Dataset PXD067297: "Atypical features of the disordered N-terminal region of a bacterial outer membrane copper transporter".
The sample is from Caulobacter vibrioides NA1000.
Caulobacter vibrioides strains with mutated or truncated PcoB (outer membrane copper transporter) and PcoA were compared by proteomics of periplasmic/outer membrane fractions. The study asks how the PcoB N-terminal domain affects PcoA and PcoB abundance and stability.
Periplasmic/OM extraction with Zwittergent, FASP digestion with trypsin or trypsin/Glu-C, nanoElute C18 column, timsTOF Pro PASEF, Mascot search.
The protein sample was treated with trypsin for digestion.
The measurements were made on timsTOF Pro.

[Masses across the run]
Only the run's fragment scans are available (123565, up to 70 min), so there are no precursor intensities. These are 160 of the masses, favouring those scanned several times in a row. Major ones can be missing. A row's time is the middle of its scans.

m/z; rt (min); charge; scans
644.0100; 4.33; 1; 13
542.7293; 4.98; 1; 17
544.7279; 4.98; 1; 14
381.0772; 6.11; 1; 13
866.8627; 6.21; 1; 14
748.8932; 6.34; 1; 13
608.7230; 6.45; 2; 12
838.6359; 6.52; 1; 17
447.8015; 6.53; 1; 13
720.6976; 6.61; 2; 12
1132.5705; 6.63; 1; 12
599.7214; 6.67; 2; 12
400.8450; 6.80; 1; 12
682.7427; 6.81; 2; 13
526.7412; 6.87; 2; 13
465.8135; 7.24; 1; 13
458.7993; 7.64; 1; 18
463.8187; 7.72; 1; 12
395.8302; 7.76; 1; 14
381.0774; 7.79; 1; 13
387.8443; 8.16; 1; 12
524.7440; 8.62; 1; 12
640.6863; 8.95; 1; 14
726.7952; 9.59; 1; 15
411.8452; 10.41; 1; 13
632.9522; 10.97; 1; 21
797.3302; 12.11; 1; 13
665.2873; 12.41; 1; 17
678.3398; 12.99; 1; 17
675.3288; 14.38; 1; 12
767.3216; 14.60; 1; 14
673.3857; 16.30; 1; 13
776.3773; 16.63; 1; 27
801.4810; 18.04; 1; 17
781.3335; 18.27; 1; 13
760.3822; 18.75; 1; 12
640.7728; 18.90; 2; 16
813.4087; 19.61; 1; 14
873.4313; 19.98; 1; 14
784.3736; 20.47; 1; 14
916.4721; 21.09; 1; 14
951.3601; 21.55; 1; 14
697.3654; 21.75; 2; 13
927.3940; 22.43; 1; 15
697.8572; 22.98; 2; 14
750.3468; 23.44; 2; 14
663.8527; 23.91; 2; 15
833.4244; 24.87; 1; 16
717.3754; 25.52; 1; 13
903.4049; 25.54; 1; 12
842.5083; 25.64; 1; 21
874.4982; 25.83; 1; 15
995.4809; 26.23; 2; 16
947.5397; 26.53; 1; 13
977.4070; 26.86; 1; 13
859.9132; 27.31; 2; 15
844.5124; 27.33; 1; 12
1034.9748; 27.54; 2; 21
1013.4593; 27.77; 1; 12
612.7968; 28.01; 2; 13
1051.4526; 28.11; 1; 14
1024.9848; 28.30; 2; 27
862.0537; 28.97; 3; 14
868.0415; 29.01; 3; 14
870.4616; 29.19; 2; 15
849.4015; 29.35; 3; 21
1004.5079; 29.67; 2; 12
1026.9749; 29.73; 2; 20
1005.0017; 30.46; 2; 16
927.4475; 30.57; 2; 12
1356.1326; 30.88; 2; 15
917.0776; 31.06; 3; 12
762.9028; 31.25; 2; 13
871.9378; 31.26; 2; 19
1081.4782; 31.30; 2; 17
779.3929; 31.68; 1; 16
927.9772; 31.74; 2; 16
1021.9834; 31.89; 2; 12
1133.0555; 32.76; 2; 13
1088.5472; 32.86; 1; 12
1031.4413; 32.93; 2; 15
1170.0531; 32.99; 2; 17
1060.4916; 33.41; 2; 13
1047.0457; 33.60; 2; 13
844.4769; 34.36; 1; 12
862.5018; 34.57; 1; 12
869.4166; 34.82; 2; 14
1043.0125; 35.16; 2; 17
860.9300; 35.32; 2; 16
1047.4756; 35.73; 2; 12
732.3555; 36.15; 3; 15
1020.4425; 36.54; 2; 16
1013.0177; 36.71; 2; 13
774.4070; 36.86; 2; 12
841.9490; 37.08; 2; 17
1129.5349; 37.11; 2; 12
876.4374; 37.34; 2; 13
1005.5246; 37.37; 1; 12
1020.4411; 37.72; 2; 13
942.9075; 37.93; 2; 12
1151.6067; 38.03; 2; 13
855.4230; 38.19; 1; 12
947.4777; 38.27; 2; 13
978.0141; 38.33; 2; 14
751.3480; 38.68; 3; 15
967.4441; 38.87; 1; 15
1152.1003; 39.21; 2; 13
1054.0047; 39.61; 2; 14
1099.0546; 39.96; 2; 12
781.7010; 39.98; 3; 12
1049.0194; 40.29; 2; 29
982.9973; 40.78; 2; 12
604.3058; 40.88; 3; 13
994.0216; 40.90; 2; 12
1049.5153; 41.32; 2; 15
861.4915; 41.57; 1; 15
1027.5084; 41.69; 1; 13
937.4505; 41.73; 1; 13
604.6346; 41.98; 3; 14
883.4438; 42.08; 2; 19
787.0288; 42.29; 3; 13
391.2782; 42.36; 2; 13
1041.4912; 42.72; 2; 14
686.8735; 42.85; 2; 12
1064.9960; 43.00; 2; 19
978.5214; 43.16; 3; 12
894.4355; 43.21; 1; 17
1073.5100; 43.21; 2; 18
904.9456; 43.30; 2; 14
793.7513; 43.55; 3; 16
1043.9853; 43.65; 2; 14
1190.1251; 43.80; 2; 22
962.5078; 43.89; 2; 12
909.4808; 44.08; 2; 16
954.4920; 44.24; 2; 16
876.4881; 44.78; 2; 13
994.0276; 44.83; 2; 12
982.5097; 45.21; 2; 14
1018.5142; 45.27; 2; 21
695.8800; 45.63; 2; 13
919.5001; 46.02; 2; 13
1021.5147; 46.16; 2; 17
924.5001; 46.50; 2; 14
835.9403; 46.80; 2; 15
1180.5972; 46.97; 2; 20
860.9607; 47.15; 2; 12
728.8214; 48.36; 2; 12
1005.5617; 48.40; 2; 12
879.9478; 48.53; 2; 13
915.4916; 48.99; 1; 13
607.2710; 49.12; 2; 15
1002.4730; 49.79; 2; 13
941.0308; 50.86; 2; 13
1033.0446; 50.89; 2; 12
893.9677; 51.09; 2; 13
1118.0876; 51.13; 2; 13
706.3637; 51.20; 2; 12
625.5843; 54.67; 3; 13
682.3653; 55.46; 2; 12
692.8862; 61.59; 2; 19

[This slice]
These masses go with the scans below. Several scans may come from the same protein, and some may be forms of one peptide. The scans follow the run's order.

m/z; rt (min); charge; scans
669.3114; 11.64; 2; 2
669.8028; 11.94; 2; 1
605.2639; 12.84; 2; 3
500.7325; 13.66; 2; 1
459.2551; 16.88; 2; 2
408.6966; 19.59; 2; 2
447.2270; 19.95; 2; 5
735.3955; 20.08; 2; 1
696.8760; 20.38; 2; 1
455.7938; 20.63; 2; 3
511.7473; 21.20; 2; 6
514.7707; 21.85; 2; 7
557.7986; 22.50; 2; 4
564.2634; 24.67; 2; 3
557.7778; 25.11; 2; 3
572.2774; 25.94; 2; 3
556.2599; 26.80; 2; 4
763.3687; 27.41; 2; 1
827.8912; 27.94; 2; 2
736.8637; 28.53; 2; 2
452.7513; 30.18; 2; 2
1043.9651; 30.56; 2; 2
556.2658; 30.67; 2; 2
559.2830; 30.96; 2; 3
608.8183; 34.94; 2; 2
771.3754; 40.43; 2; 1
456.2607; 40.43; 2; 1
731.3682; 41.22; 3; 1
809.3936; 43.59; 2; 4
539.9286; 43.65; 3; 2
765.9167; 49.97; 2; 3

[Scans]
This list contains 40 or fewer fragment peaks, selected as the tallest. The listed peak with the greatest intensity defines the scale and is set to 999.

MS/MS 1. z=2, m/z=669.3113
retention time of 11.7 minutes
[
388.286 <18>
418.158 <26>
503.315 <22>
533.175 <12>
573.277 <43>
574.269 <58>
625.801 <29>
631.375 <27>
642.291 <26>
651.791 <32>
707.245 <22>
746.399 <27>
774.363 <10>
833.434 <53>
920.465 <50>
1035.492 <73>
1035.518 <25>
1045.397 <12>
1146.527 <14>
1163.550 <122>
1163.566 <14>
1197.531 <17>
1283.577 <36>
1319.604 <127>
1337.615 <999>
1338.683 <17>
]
Peptide: SSQDSSDQDLKK - 0.99
Source protein: aminomethyltransferase (gcvT, A0A0H3CD57)
Peak identities: 503.315 [y4]; 631.375 [y5 +Q]; 746.399 [y6 +D]; 833.434 [y7 +S]; 920.465 [y8 +S]; 1035.492 [y9 +D]; 1163.550 [y10 +Q]; 625.801 [y11++ +S]; 418.158 [b4]; 707.245 [b7 +SSD]; 1146.527 [y10-NH3]; 573.277 [y10-H2O++]; 1045.397 [b10-H2O]; 1337.615 [precursor]

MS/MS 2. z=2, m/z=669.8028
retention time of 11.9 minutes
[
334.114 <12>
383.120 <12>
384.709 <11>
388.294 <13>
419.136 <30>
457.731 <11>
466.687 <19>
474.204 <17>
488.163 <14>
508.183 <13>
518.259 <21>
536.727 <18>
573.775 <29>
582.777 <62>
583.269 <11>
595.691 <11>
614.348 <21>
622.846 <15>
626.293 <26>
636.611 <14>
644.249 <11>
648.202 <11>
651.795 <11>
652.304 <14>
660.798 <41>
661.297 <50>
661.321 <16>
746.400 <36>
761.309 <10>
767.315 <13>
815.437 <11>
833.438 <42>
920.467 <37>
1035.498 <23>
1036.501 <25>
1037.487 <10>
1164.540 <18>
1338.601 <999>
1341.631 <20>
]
Compared with scan 1, the neutral mass is about 0.98 Da heavier. Shared peaks include scan 1's y6, y7, y8 and y9. Moved by the same mass, divided by the ion's charge: that scan's b4 to 419.136, y10 to 1164.540, y11++ to 626.293.
Peptide: SSQ(deam)DSSDQDLKK - 0.99
Source protein: aminomethyltransferase (gcvT, A0A0H3CD57)
Peak identities: 388.294 [y3 +LKK]; 746.400 [y6 +DQD]; 833.438 [y7 +S]; 920.467 [y8 +S]; 1035.498 [y9 +D]; 518.259 [y9++]; 1164.540 [y10 +Q(deam)]; 582.777 [y10++]; 626.293 [y11++ +S]; 419.136 [b4]; 614.348 [y5-NH3]; 815.437 [y7-H2O]; 573.775 [y10-H2O++]; 488.163 [b5-H2O]; 660.798 [precursor-H2O++]; 661.297 [precursor-NH3++]; 1338.601 [precursor]; 1036.501 [y9 iso1]

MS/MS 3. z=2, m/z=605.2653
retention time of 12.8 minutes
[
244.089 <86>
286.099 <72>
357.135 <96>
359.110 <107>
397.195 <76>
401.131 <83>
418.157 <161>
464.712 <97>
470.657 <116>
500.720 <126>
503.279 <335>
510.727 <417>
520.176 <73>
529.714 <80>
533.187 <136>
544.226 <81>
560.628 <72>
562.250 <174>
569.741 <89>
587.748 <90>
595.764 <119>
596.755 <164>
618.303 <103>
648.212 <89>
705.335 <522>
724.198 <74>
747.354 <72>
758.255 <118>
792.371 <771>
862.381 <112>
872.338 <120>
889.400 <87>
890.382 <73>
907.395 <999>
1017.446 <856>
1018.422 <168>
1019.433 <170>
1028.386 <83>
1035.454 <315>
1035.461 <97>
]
Relative to scan 1, this peptide measures about 128.09 Da lighter. Recurring here: scan 1's b4. Moved by the same mass: that scan's y5 to 503.279 (y4 here), y6 to 618.303 (y5 here), y7 to 705.335 (y6 here), y8 to 792.371 (y7 here), y9 to 907.395 (y8 here).
Peptide: SSQDSSDQDLK - 0.99
Source protein: aminomethyltransferase (gcvT, A0A0H3CD57)
Peak identities: 503.279 [y4]; 618.303 [y5 +D]; 705.335 [y6 +S]; 792.371 [y7 +S]; 907.395 [y8 +D]; 1035.461 [y9 +Q]; 418.157 [b4]; 889.400 [y8-H2O]; 890.382 [y8-NH3]; 1017.446 [y9-H2O]; 1018.422 [y9-NH3]; 286.099 [b3-NH3]; 401.131 [b4-NH3]; 596.755 [precursor-NH3++]; 244.089 [internal QD]; 1019.433 [y9-NH3 iso1]

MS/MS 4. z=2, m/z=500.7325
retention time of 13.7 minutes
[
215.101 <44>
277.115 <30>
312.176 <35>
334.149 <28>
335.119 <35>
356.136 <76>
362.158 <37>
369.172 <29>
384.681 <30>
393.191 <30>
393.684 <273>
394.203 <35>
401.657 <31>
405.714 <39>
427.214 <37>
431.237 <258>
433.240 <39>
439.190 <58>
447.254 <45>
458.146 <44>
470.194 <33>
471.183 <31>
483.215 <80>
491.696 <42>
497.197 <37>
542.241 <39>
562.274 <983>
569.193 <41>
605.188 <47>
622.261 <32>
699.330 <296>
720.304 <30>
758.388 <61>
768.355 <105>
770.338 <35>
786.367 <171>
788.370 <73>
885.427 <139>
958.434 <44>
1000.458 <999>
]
Peptide: DVSHMGQAR - 0.99
Source protein: aminomethyltransferase (gcvT, A0A0H3CD57)
Peak identities: 431.237 [y4]; 562.274 [y5 +M]; 699.330 [y6 +H]; 786.367 [y7 +S]; 393.684 [y7++]; 885.427 [y8 +V]; 215.101 [b2 +DV]; 439.190 [b4 +SH]; 768.355 [y7-H2O]; 384.681 [y7-H2O++]; 1000.458 [precursor]; 356.136 [internal SHM]

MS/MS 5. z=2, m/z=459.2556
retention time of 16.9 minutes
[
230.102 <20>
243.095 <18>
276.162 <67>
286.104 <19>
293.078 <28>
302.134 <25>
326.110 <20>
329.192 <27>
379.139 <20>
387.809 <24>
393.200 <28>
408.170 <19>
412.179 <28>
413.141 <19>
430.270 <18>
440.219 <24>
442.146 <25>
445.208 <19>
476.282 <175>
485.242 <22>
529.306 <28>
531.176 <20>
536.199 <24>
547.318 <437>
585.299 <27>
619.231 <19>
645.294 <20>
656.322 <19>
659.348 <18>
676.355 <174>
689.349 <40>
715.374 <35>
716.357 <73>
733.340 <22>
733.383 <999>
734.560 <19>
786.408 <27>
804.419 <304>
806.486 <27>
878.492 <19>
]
Peptide: LAGEATVTR - 0.99
Source protein: aminomethyltransferase (gcvT, A0A0H3CD57)
Peak identities: 476.282 [y4]; 547.318 [y5 +A]; 676.355 [y6 +E]; 733.383 [y7 +G]; 804.419 [y8 +A]; 529.306 [y5-H2O]; 715.374 [y7-H2O]; 716.357 [y7-NH3]; 786.408 [y8-H2O]; 302.134 [internal EAT]

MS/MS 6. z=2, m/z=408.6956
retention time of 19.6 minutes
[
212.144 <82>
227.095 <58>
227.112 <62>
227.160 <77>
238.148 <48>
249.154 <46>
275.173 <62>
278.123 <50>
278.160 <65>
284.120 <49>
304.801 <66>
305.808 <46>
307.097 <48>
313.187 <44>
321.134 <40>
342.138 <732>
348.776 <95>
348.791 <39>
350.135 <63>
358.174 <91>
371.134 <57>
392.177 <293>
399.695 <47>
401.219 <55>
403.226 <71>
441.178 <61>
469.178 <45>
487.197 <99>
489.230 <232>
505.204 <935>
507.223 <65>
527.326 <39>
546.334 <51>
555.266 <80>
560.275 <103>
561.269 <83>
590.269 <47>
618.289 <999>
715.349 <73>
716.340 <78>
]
Peptide: TPLYDAH - 0.98
Source protein: aminomethyltransferase (gcvT, A0A0H3CD57)
Peak identities: 227.112 [y2 +AH]; 342.138 [y3 +D]; 505.204 [y4 +Y]; 618.289 [y5 +L]; 715.349 [y6 +P]; 358.174 [y6++]; 487.197 [y4-H2O]; 399.695 [precursor-H2O++]; 350.135 [internal YDA]; 560.275 [internal PLYDA]

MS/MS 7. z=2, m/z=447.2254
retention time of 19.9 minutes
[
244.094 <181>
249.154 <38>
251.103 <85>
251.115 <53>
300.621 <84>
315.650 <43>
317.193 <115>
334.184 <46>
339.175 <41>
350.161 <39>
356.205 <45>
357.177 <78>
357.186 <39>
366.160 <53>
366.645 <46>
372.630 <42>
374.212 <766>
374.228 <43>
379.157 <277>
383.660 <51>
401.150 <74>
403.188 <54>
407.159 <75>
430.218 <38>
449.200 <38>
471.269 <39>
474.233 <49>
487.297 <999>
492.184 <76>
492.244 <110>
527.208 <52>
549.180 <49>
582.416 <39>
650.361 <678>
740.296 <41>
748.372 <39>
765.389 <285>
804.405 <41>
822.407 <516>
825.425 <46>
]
Peptide: AGDYLGAAR - 0.99
Source protein: aminomethyltransferase (gcvT, A0A0H3CD57)
Peak identities: 317.193 [y3 +AAR]; 374.212 [y4 +G]; 487.297 [y5 +L]; 650.361 [y6 +Y]; 765.389 [y7 +D]; 822.407 [y8 +G]; 244.094 [b3 +AGD]; 407.159 [b4 +Y]; 356.205 [y4-H2O]; 357.186 [y4-NH3]; 748.372 [y7-NH3]; 804.405 [y8-H2O]; 403.188 [y8-NH3++]; 449.200 [internal GDYL]

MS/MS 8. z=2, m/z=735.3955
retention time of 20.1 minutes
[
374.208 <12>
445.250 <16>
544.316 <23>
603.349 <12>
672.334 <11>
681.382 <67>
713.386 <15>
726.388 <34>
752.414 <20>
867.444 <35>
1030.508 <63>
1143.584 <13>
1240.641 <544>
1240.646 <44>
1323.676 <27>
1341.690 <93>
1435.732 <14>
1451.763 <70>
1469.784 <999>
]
Peptide: KTPLYDAHVAAGAR - 0.99
Source protein: aminomethyltransferase (gcvT, A0A0H3CD57)
Peak identities: 374.208 [y4]; 445.250 [y5 +A]; 544.316 [y6 +V]; 681.382 [y7 +H]; 752.414 [y8 +A]; 867.444 [y9 +D]; 1030.508 [y10 +Y]; 1143.584 [y11 +L]; 1240.641 [y12 +P]; 1341.690 [y13 +T]; 603.349 [b5]; 1323.676 [y13-H2O]; 726.388 [precursor-H2O++]; 1469.784 [precursor]

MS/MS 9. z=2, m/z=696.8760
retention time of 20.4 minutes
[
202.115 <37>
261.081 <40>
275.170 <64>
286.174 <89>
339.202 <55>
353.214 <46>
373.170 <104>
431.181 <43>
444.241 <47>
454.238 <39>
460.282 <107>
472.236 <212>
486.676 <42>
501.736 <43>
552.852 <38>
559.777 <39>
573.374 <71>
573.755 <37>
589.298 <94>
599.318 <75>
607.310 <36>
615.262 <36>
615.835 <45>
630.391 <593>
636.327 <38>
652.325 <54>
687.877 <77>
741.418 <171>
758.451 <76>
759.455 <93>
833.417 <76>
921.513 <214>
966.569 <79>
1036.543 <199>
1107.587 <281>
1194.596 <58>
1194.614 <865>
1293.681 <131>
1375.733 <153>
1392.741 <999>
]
Peptide: VVSADYQGLK(cam)AGK - 0.90
Source protein: aminomethyltransferase (gcvT, A0A0H3CD57)
Peak identities: 275.170 [y3 +AGK]; 460.282 [y4 +K(cam)]; 573.374 [y5 +L]; 630.391 [y6 +G]; 758.451 [y7 +Q]; 921.513 [y8 +Y]; 1036.543 [y9 +D]; 1107.587 [y10 +A]; 1194.614 [y11 +S]; 1293.681 [y12 +V]; 286.174 [b3 +VVS]; 472.236 [b5 +AD]; 741.418 [y7-NH3]; 589.298 [y11-NH3++]; 339.202 [b4-H2O]; 454.238 [b5-H2O]; 444.241 [a5]; 687.877 [precursor-H2O++]; 1392.741 [precursor]; 373.170 [internal VSAD]

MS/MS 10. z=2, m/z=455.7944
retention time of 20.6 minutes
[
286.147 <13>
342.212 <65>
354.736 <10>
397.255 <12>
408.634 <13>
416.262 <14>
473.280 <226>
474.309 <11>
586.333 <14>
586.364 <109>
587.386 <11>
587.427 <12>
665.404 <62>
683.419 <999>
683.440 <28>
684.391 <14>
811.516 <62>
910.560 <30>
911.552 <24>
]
Peptide: VKPIGLGAR - 0.99
Source protein: aminomethyltransferase (gcvT, A0A0H3CD57)
Peak identities: 416.262 [y4]; 473.280 [y5 +G]; 586.364 [y6 +I]; 683.419 [y7 +P]; 342.212 [y7++]; 811.516 [y8 +K]; 286.147 [y3-NH3]

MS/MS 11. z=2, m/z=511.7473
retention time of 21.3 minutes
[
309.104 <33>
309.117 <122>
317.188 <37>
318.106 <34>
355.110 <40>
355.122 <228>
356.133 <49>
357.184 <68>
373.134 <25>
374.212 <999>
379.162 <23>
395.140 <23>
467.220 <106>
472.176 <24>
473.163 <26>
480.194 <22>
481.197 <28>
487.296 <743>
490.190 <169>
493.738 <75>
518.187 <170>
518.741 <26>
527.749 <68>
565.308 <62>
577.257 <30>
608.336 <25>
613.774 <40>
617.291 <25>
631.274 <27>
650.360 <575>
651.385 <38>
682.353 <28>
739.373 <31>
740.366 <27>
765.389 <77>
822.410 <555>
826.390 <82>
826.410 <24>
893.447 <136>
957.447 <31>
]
Compared with scan 7, this peptide measures about 129.04 Da heavier. Shared peaks include scan 7's y3, y4, y5, y6, y7 and y8. Moved by the same mass: that scan's b3 to 373.134 (b4 here).
Peptide: EAGDYLGAAR - 0.99
Source protein: aminomethyltransferase (gcvT, A0A0H3CD57)
Peak identities: 317.188 [y3 +AAR]; 374.212 [y4 +G]; 487.296 [y5 +L]; 650.360 [y6 +Y]; 765.389 [y7 +D]; 822.410 [y8 +G]; 893.447 [y9 +A]; 373.134 [b4]; 357.184 [y4-NH3]; 355.122 [b4-H2O]; 518.187 [b5-H2O]; 631.274 [b6-H2O]

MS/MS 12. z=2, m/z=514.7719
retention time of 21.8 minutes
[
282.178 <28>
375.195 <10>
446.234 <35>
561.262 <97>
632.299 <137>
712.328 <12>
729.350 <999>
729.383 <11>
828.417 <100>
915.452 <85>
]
Peptide: ISVPADAAER - 0.99
Source protein: aminomethyltransferase (gcvT, A0A0H3CD57)
Peak identities: 375.195 [y3 +AER]; 446.234 [y4 +A]; 561.262 [y5 +D]; 632.299 [y6 +A]; 729.350 [y7 +P]; 828.417 [y8 +V]; 915.452 [y9 +S]; 712.328 [y7-NH3]; 282.178 [b3-H2O]

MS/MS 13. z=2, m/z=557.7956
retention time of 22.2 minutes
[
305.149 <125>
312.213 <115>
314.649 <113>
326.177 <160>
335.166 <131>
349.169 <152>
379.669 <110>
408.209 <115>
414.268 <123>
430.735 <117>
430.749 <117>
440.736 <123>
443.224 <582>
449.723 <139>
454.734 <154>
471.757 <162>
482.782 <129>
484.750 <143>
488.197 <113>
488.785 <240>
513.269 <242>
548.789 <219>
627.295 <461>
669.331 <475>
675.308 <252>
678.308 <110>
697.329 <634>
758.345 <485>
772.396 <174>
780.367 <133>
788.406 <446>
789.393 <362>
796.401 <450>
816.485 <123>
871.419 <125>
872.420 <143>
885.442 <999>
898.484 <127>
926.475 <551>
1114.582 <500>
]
Relative to scan 8, this peptide measures about 355.20 Da lighter. Shifted by that mass: that scan's y7 to 326.177 (y3 here), y10 to 675.308 (y6 here), y12 to 885.442 (y8 here).
Peptide: KTPLYDAHVA - 0.99
Source protein: aminomethyltransferase (gcvT, A0A0H3CD57)
Peak identities: 326.177 [y3 +HVA]; 675.308 [y6 +YDA]; 788.406 [y7 +L]; 885.442 [y8 +P]; 443.224 [y8++]; 926.475 [b8]; 513.269 [b9++ +V]; 484.750 [y9-H2O++]; 772.396 [b7-NH3]; 454.734 [b8-H2O++]; 548.789 [precursor-H2O++]; 1114.582 [precursor]; 697.329 [internal PLYDAH]

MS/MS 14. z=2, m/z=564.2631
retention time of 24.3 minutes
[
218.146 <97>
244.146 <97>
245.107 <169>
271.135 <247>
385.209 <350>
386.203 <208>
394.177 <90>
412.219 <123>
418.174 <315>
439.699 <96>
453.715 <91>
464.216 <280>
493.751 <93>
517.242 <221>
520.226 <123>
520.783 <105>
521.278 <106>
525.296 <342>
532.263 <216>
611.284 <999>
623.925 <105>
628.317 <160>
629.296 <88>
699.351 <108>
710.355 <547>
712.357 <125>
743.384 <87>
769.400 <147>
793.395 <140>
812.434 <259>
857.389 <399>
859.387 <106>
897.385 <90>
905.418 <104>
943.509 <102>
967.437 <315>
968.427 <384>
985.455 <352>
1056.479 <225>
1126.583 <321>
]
Peptide: AAQM(ox)VFMDAK - 0.99
Source protein: aminomethyltransferase (gcvT, A0A0H3CD57)
Peak identities: 218.146 [y2 +AK]; 464.216 [y4 +MD]; 611.284 [y5 +F]; 710.355 [y6 +V]; 857.389 [y7 +M(ox)]; 985.455 [y8 +Q]; 1056.479 [y9 +A]; 271.135 [b3 +AAQ]; 418.174 [b4 +M(ox)]; 517.242 [b5 +V]; 967.437 [y8-H2O]; 968.427 [y8-NH3]; 520.226 [y9-NH3++]; 532.263 [precursor-CH4SO++]; 394.177 [internal M(ox)VF]

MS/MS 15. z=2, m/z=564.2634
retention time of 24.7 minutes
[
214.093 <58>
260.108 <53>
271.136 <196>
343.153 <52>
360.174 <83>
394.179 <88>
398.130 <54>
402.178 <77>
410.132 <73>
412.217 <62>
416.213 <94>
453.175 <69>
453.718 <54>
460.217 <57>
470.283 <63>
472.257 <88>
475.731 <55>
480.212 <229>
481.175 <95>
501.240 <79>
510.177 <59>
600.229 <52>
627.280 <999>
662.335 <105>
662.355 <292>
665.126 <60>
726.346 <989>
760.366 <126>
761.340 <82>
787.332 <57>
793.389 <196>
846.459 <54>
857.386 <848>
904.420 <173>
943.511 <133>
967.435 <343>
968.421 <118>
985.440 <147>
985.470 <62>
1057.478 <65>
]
Same precursor as scan 14 and at about the same time. A modification may sit on another residue here, which would move the fragments between the two sites. Recurring here: scan 14's b3, y7 and y8.
Peptide: AAQMVFM(ox)DAK - 0.99
Source protein: aminomethyltransferase (gcvT, A0A0H3CD57)
Peak identities: 480.212 [y4]; 627.280 [y5 +F]; 726.346 [y6 +V]; 857.386 [y7 +M]; 985.440 [y8 +Q]; 271.136 [b3 +AAQ]; 402.178 [b4 +M]; 501.240 [b5 +V]; 416.213 [y4-CH4SO]; 793.389 [y7-CH4SO]; 967.435 [y8-H2O]; 968.421 [y8-NH3]; 394.179 [internal VFM(ox)]; 481.175 [internal FM(ox)DA]

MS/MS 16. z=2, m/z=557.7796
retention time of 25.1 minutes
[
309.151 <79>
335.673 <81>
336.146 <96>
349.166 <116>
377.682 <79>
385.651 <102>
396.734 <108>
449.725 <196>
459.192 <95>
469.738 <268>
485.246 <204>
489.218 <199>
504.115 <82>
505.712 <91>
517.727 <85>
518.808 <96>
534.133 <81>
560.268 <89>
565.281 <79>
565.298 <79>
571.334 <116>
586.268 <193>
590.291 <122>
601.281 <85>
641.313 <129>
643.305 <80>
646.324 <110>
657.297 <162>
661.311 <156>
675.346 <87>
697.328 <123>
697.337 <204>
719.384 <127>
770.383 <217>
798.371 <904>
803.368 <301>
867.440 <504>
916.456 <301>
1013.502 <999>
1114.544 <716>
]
Relative to scan 6, this peptide measures about 298.17 Da heavier. Shifted by that mass: scan 6's y4 to 803.368 (y8 here), y5 to 916.456 (y9 here), y6 to 1013.502 (y10 here).
Peptide: TPLYDAHVAAG - 0.99
Source protein: aminomethyltransferase (gcvT, A0A0H3CD57)
Peak identities: 803.368 [y8]; 916.456 [y9 +L]; 1013.502 [y10 +P]; 590.291 [b5]; 661.311 [b6 +A]; 798.371 [b7 +H]; 449.725 [y9-H2O++]; 643.305 [b6-H2O]; 770.383 [a7]; 1114.544 [precursor]; 560.268 [internal PLYDA]; 697.328 [internal PLYDAH]

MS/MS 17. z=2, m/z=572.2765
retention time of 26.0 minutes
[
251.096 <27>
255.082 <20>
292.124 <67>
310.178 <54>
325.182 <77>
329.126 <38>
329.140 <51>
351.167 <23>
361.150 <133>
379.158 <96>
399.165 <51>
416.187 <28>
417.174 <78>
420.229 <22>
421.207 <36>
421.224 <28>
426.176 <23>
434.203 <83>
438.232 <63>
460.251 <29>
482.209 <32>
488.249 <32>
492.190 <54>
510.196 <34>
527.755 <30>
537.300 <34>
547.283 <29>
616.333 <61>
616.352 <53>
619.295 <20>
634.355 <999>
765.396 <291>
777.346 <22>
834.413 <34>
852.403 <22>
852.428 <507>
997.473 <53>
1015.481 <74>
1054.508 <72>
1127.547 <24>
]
Peptide: AGYSMPVQYK - 0.99
Source protein: aminomethyltransferase (gcvT, A0A0H3CD57)
Peak identities: 310.178 [y2 +YK]; 438.232 [y3 +Q]; 537.300 [y4 +V]; 634.355 [y5 +P]; 765.396 [y6 +M]; 852.428 [y7 +S]; 1015.481 [y8 +Y]; 292.124 [b3 +AGY]; 379.158 [b4 +S]; 510.196 [b5 +M]; 421.207 [y3-NH3]; 834.413 [y7-H2O]; 997.473 [y8-H2O]; 1054.508 [y9-H2O]; 527.755 [y9-H2O++]; 361.150 [b4-H2O]; 492.190 [b5-H2O]; 351.167 [a4]; 488.249 [internal PVQY]

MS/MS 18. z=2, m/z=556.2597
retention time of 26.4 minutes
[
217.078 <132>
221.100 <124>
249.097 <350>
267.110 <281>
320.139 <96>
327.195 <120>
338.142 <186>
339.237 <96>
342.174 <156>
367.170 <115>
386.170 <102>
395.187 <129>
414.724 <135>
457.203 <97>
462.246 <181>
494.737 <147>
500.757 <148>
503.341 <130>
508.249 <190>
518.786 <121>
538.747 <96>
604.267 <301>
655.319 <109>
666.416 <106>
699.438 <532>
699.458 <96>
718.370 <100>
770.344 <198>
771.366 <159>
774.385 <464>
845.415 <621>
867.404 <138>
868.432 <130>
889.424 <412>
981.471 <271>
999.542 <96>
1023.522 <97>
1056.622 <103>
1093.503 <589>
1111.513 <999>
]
Peptide: EHAGLFDVSH - 0.99
Source protein: aminomethyltransferase (gcvT, A0A0H3CD57)
Peak identities: 342.174 [y3 +VSH]; 457.203 [y4 +D]; 604.267 [y5 +F]; 774.385 [y7 +GL]; 845.415 [y8 +A]; 267.110 [b2 +EH]; 338.142 [b3 +A]; 508.249 [b5 +GL]; 655.319 [b6 +F]; 770.344 [b7 +D]; 249.097 [b2-H2O]; 320.139 [b3-H2O]; 1111.513 [precursor]

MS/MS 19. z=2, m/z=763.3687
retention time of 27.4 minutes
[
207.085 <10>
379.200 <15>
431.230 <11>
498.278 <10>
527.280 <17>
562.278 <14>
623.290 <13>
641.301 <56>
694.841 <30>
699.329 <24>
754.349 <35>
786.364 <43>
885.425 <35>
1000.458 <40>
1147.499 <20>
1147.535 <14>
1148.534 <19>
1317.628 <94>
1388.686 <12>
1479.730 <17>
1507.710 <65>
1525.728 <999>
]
Compared with scan 4, the neutral mass is about 525.27 Da heavier. Recurring here: that scan's y4, y5, y6, y7 and y8.
Peptide: HAGLFDVSHMGQAR - 0.99
Source protein: aminomethyltransferase (gcvT, A0A0H3CD57)
Peak identities: 431.230 [y4]; 562.278 [y5 +M]; 699.329 [y6 +H]; 786.364 [y7 +S]; 885.425 [y8 +V]; 1000.458 [y9 +D]; 1147.535 [y10 +F]; 1317.628 [y12 +GL]; 1388.686 [y13 +A]; 694.841 [y13++]; 641.301 [b6]; 623.290 [b6-H2O]; 1525.728 [precursor]; 1148.534 [y10 iso1]

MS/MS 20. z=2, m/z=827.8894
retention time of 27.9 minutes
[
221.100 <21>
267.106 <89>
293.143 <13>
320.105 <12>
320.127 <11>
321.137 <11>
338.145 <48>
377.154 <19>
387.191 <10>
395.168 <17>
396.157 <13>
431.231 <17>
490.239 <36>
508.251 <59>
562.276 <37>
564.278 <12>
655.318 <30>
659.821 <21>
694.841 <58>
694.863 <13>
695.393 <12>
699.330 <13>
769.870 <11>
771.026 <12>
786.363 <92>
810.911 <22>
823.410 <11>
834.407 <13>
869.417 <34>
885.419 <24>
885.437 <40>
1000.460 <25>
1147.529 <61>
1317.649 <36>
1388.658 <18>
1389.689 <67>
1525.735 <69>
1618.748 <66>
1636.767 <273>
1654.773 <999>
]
Relative to scan 19, the neutral mass is about 129.04 Da heavier. The peaks in common include that scan's y6, y7, y8, y9, y10, y12, y13 and y13++.
Peptide: EHAGLFDVSHMGQAR - 0.99
Source protein: aminomethyltransferase (gcvT, A0A0H3CD57)
Peak identities: 431.231 [y4]; 562.276 [y5 +M]; 699.330 [y6 +H]; 786.363 [y7 +S]; 885.437 [y8 +V]; 1000.460 [y9 +D]; 1147.529 [y10 +F]; 1317.649 [y12 +GL]; 1388.658 [y13 +A]; 694.841 [y13++]; 1525.735 [y14 +H]; 267.106 [b2 +EH]; 338.145 [b3 +A]; 395.168 [b4 +G]; 508.251 [b5 +L]; 655.318 [b6 +F]; 869.417 [b8 +DV]; 377.154 [b4-H2O]; 490.239 [b5-H2O]; 1654.773 [precursor]

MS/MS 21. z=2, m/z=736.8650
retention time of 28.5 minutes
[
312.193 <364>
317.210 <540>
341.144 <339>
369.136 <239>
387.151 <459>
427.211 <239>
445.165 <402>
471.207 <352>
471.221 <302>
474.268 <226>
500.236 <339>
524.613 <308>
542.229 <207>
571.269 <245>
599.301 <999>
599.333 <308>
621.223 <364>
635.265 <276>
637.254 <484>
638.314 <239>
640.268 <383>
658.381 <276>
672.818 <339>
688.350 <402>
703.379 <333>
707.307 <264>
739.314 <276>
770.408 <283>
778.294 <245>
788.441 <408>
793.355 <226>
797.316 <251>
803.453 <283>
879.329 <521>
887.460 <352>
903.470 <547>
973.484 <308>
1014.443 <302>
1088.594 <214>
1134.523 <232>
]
Peptide: EGAEIADEAGNVIGK - 0.90
Source protein: aminomethyltransferase (gcvT, A0A0H3CD57)
Peak identities: 658.381 [y7]; 973.484 [y10 +ADE]; 387.151 [b4]; 500.236 [b5 +I]; 571.269 [b6 +A]; 770.408 [y8-NH3]; 599.301 [y12-H2O++]; 369.136 [b4-H2O]; 797.316 [b8-H2O]

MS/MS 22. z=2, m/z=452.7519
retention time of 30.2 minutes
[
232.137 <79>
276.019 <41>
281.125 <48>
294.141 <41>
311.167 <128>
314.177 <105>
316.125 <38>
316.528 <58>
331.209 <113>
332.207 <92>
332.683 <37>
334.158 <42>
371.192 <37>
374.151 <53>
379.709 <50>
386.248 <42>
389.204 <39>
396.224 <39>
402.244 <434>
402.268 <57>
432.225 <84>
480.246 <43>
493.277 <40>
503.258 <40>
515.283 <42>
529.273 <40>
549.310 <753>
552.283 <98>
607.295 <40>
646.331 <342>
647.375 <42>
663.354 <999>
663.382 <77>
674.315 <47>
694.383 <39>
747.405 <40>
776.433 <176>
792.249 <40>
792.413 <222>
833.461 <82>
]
Peptide: AGLNFAVGR - 0.99
Source protein: aminomethyltransferase (gcvT, A0A0H3CD57)
Peak identities: 232.137 [y2 +GR]; 331.209 [y3 +V]; 402.244 [y4 +A]; 549.310 [y5 +F]; 663.354 [y6 +N]; 776.433 [y7 +L]; 833.461 [y8 +G]; 503.258 [b5]; 314.177 [y3-NH3]; 646.331 [y6-NH3]; 432.225 [internal GLNF]

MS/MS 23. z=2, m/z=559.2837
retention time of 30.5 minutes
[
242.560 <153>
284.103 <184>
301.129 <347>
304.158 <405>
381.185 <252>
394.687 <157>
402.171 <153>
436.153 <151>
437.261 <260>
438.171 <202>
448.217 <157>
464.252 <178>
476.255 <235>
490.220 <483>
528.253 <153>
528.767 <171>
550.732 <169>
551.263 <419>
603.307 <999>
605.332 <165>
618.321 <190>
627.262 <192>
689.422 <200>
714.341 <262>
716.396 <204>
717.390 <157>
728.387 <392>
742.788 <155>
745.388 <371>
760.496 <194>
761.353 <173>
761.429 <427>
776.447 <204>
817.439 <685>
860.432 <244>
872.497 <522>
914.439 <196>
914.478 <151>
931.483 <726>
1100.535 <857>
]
Peptide: WNTLLADER - 0.99
Source protein: aminomethyltransferase (gcvT, A0A0H3CD57)
Peak identities: 304.158 [y2 +ER]; 490.220 [y4 +AD]; 603.307 [y5 +L]; 716.396 [y6 +L]; 817.439 [y7 +T]; 931.483 [y8 +N]; 301.129 [b2 +WN]; 402.171 [b3 +T]; 284.103 [b2-NH3]

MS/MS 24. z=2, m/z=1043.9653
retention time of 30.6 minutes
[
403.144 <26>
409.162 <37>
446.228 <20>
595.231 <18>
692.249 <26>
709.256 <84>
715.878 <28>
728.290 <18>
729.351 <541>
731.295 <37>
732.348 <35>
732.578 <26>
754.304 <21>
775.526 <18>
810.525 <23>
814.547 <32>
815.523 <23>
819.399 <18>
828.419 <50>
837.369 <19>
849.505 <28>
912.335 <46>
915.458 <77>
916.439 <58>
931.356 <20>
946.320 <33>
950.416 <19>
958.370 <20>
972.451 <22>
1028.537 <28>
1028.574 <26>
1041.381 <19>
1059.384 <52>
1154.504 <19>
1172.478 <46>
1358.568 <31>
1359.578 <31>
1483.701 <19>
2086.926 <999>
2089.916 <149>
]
Against scan 12, the neutral mass is about 1058.39 Da heavier. Recurring here: that scan's y4, y7, y8 and y9.
Peptide: SGYTGEDGYEISVPADAAER - 0.90
Source protein: aminomethyltransferase (gcvT, A0A0H3CD57)
Peak identities: 446.228 [y4]; 729.351 [y7 +PAD]; 828.419 [y8 +V]; 915.458 [y9 +S]; 1028.537 [y10 +I]; 595.231 [b6]; 1059.384 [b10]; 1172.478 [b11 +I]; 1358.568 [b13 +SV]; 692.249 [b7-H2O]; 912.335 [b9-H2O]; 1041.381 [b10-H2O]; 2086.926 [precursor]; 403.144 [internal TGED]; 1359.578 [b13 iso1]

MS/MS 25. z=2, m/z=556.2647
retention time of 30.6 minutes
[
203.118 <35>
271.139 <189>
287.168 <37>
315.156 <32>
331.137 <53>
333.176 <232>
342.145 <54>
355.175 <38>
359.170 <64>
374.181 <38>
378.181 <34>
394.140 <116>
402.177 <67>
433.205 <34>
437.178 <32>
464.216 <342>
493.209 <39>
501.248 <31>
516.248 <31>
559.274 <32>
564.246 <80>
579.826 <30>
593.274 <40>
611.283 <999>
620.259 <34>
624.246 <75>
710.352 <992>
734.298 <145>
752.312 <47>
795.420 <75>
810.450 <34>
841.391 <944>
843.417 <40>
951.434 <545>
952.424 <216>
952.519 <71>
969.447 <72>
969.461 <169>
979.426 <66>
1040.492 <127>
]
Against scan 14, this peptide measures about 16.00 Da lighter. Shared peaks include that scan's b3, y4, y5 and y6. Shifted by that mass: scan 14's b4 to 402.177, b5 to 501.248, y7 to 841.391, y8 to 969.447, y9 to 1040.492.
Peptide: AAQMVFMDAK - 0.99
Source protein: aminomethyltransferase (gcvT, A0A0H3CD57)
Peak identities: 333.176 [y3 +DAK]; 464.216 [y4 +M]; 611.283 [y5 +F]; 710.352 [y6 +V]; 841.391 [y7 +M]; 969.447 [y8 +Q]; 1040.492 [y9 +A]; 271.139 [b3 +AAQ]; 402.177 [b4 +M]; 501.248 [b5 +V]; 593.274 [y5-H2O]; 951.434 [y8-H2O]; 952.424 [y8-NH3]; 374.181 [a4]; 359.170 [internal QMV]; 378.181 [internal MVF]; 394.140 [internal FMD]; 493.209 [internal VFMD]

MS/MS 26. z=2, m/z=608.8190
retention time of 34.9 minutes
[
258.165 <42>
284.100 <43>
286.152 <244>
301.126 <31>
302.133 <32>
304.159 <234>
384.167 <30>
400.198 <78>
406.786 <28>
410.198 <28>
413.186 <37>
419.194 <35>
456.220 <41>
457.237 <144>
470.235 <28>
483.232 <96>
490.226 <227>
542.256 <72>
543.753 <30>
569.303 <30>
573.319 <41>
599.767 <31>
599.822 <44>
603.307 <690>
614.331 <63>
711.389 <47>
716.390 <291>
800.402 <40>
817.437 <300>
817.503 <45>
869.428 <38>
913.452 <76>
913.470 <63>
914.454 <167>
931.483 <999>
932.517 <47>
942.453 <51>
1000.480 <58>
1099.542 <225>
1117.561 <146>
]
Against scan 23, this peptide measures about 99.07 Da heavier. The peaks in common include that scan's y2, y4, y5, y6, y7 and y8. Shifted by that mass: scan 23's b2 to 400.198 (b3 here).
Peptide: VWNTLLADER - 0.99
Source protein: aminomethyltransferase (gcvT, A0A0H3CD57)
Peak identities: 304.159 [y2 +ER]; 419.194 [y3 +D]; 490.226 [y4 +A]; 603.307 [y5 +L]; 716.390 [y6 +L]; 817.437 [y7 +T]; 931.483 [y8 +N]; 1117.561 [y9 +W]; 286.152 [b2 +VW]; 400.198 [b3 +N]; 614.331 [b5 +TL]; 913.470 [b8 +LAD]; 800.402 [y7-NH3]; 914.454 [y8-NH3]; 457.237 [y8-H2O++]; 1099.542 [y9-H2O]; 483.232 [b4-H2O]; 258.165 [a2]; 599.822 [precursor-H2O++]; 301.126 [internal WN]

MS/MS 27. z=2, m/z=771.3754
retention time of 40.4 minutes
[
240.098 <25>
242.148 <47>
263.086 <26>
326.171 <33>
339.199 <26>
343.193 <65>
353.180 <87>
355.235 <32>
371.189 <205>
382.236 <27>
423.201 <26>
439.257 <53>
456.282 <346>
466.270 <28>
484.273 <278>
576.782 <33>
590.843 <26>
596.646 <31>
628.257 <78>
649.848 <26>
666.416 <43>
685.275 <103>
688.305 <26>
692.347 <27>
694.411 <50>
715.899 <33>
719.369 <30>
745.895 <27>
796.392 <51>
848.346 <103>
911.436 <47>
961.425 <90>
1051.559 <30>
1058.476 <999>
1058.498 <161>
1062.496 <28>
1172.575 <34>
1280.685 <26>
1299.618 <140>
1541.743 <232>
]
Peptide: LEAGLPLYGHDLDE - 0.99
Source protein: aminomethyltransferase (gcvT, A0A0H3CD57)
Peak identities: 263.086 [y2 +DE]; 628.257 [y5 +HDL]; 685.275 [y6 +G]; 848.346 [y7 +Y]; 961.425 [y8 +L]; 1058.476 [y9 +P]; 1299.618 [y12 +AGL]; 371.189 [b4]; 484.273 [b5 +L]; 694.411 [b7 +PL]; 1051.559 [b10 +YGH]; 353.180 [b4-H2O]; 466.270 [b5-H2O]; 456.282 [a5]; 666.416 [a7]; 1541.743 [precursor]; 242.148 [internal AGL]; 339.199 [internal AGLP]

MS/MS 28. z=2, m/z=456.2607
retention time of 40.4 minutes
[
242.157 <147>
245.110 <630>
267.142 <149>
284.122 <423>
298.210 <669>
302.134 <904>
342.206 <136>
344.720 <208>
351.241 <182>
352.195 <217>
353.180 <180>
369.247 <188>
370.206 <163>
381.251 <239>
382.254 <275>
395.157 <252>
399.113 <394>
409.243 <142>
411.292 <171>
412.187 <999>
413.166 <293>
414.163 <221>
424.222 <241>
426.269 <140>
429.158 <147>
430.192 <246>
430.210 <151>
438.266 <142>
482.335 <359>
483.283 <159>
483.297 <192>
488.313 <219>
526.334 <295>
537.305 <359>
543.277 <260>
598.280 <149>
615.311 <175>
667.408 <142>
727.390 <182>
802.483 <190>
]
Peptide: ALLALQGPE - 0.99
Source protein: aminomethyltransferase (gcvT, A0A0H3CD57)
Peak identities: 245.110 [y2 +PE]; 302.134 [y3 +G]; 430.192 [y4 +Q]; 543.277 [y5 +L]; 727.390 [y7 +LA]; 298.210 [b3 +ALL]; 369.247 [b4 +A]; 482.335 [b5 +L]; 667.408 [b7 +QG]; 284.122 [y3-H2O]; 412.187 [y4-H2O]; 413.166 [y4-NH3]; 351.241 [b4-H2O]; 370.206 [internal ALQG]; 411.292 [internal LLAL]; 426.269 [internal LALQ]

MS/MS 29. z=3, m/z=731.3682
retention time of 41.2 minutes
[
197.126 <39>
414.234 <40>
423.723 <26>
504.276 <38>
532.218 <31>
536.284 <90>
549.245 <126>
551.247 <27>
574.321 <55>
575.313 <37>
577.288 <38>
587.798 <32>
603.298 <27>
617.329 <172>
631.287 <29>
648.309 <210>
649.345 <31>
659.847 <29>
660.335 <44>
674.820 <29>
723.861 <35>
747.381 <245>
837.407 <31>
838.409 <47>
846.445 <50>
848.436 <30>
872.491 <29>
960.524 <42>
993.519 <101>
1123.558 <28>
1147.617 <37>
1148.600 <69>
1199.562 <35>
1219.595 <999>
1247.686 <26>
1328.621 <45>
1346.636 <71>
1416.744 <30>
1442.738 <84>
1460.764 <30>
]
Peptide: LMTARPDEDGLFVVVNGAC(cam)K - 0.90
Source protein: aminomethyltransferase (gcvT, A0A0H3CD57)
Peak identities: 549.245 [y5]; 648.309 [y6 +V]; 747.381 [y7 +V]; 846.445 [y8 +V]; 423.723 [y8++]; 993.519 [y9 +F]; 1199.562 [b11]; 1346.636 [b12 +F]; 532.218 [y5-NH3]; 631.287 [y6-NH3]; 1328.621 [b12-H2O]

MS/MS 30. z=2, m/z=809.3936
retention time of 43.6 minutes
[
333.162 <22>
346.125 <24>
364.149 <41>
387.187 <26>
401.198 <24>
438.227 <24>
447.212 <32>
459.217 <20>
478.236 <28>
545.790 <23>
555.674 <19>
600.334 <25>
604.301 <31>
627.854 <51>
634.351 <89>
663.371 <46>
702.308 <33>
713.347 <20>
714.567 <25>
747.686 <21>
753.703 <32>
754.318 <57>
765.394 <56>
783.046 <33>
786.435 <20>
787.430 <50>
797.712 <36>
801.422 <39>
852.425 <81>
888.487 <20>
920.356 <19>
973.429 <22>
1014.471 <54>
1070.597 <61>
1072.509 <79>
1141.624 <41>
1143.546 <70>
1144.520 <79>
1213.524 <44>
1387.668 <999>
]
Compared with scan 17, this peptide measures about 474.23 Da heavier. The peaks in common include that scan's y5, y6 and y7.
Peptide: MVPFAGYSMPVQYK - 0.99
Source protein: aminomethyltransferase (gcvT, A0A0H3CD57)
Peak identities: 634.351 [y5]; 765.394 [y6 +M]; 852.425 [y7 +S]; 1072.509 [y9 +GY]; 1143.546 [y10 +A]; 1387.668 [y12 +PF]

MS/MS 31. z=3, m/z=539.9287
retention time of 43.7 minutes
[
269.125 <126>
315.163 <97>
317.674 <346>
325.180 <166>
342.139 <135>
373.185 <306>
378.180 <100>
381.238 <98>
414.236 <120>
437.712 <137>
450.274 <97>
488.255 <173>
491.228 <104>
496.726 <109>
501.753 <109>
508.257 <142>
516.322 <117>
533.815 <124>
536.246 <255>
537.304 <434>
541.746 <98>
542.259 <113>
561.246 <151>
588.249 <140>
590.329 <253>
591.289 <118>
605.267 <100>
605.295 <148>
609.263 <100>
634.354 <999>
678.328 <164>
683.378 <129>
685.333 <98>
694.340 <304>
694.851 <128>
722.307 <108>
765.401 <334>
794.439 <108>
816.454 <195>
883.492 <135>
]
Relative to scan 17, the neutral mass is about 474.23 Da heavier. The peaks in common include scan 17's y4, y5 and y6.
Peptide: MVPFAGYSMPVQYK - 0.90
Source protein: aminomethyltransferase (gcvT, A0A0H3CD57)
Peak identities: 537.304 [y4]; 634.354 [y5 +P]; 765.401 [y6 +M]; 508.257 [y8++ +YS]; 694.340 [y12++]; 685.333 [y12-H2O++]; 373.185 [internal PFAG]; 488.255 [internal PVQY]

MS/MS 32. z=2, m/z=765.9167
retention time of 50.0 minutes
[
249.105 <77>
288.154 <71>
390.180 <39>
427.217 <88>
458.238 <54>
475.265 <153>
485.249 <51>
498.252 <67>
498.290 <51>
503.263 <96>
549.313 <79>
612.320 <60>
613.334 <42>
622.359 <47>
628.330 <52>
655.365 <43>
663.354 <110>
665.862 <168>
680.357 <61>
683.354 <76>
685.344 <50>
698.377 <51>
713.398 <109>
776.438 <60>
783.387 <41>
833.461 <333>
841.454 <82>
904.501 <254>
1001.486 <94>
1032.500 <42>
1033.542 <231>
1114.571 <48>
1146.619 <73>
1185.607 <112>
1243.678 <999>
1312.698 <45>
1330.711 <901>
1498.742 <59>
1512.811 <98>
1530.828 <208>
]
Compared with scan 22, the neutral mass is about 626.33 Da heavier. Shared peaks include that scan's y5, y6, y7 and y8.
Peptide: TVSPIEAGLNFAVGR - 0.99
Source protein: aminomethyltransferase (gcvT, A0A0H3CD57)
Peak identities: 549.313 [y5]; 663.354 [y6 +N]; 776.438 [y7 +L]; 833.461 [y8 +G]; 904.501 [y9 +A]; 1033.542 [y10 +E]; 1146.619 [y11 +I]; 1243.678 [y12 +P]; 1330.711 [y13 +S]; 665.862 [y13++]; 288.154 [b3 +TVS]; 498.290 [b5 +PI]; 698.377 [b7 +EA]; 613.334 [y12-H2O++]; 1312.698 [y13-H2O]; 680.357 [b7-H2O]; 1530.828 [precursor]; 427.217 [internal SPIE]

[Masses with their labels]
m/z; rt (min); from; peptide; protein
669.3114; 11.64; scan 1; SSQDSSDQDLKK; gcvT
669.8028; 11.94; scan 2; SSQ(deam)DSSDQDLKK; gcvT
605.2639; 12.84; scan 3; SSQDSSDQDLK; gcvT
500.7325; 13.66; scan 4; DVSHMGQAR; gcvT
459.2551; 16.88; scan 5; LAGEATVTR; gcvT
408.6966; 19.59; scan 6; TPLYDAH; gcvT
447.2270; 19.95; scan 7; AGDYLGAAR; gcvT
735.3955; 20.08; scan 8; KTPLYDAHVAAGAR; gcvT
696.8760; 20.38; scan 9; VVSADYQGLK(cam)AGK; gcvT
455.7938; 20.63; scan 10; VKPIGLGAR; gcvT
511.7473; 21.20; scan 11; EAGDYLGAAR; gcvT
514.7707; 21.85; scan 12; ISVPADAAER; gcvT
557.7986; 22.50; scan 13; KTPLYDAHVA; gcvT
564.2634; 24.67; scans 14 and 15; AAQM(ox)VFMDAK; gcvT
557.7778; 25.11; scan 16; TPLYDAHVAAG; gcvT
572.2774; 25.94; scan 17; AGYSMPVQYK; gcvT
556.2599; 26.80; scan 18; EHAGLFDVSH; gcvT
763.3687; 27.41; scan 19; HAGLFDVSHMGQAR; gcvT
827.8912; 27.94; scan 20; EHAGLFDVSHMGQAR; gcvT
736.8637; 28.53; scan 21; EGAEIADEAGNVIGK; gcvT
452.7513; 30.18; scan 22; AGLNFAVGR; gcvT
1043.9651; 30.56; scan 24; SGYTGEDGYEISVPADAAER; gcvT
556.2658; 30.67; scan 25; AAQMVFMDAK; gcvT
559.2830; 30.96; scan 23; WNTLLADER; gcvT
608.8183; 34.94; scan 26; VWNTLLADER; gcvT
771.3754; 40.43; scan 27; LEAGLPLYGHDLDE; gcvT
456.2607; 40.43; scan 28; ALLALQGPE; gcvT
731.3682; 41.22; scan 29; LMTARPDEDGLFVVVNGAC(cam)K; gcvT
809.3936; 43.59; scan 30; MVPFAGYSMPVQYK; gcvT
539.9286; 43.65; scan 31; MVPFAGYSMPVQYK; gcvT
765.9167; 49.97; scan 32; TVSPIEAGLNFAVGR; gcvT

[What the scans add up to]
- Scans 1, 2, 3, 4, 5, 6, 7, 8, 9, 10, 11, 12, 13, 14, 15, 16, 17, 18, 19, 20, 21, 22, 23, 24, 25, 26, 27, 28, 29, 30, 31 and 32: 28 peptides of aminomethyltransferase (gcvT, A0A0H3CD57). These scans cover residues 2-40, 52-66, 79-91, 108-127, 138-146, 151-159, 171-180, 194-232, 237-265, 269-278 and 304-318 of its 375 residues.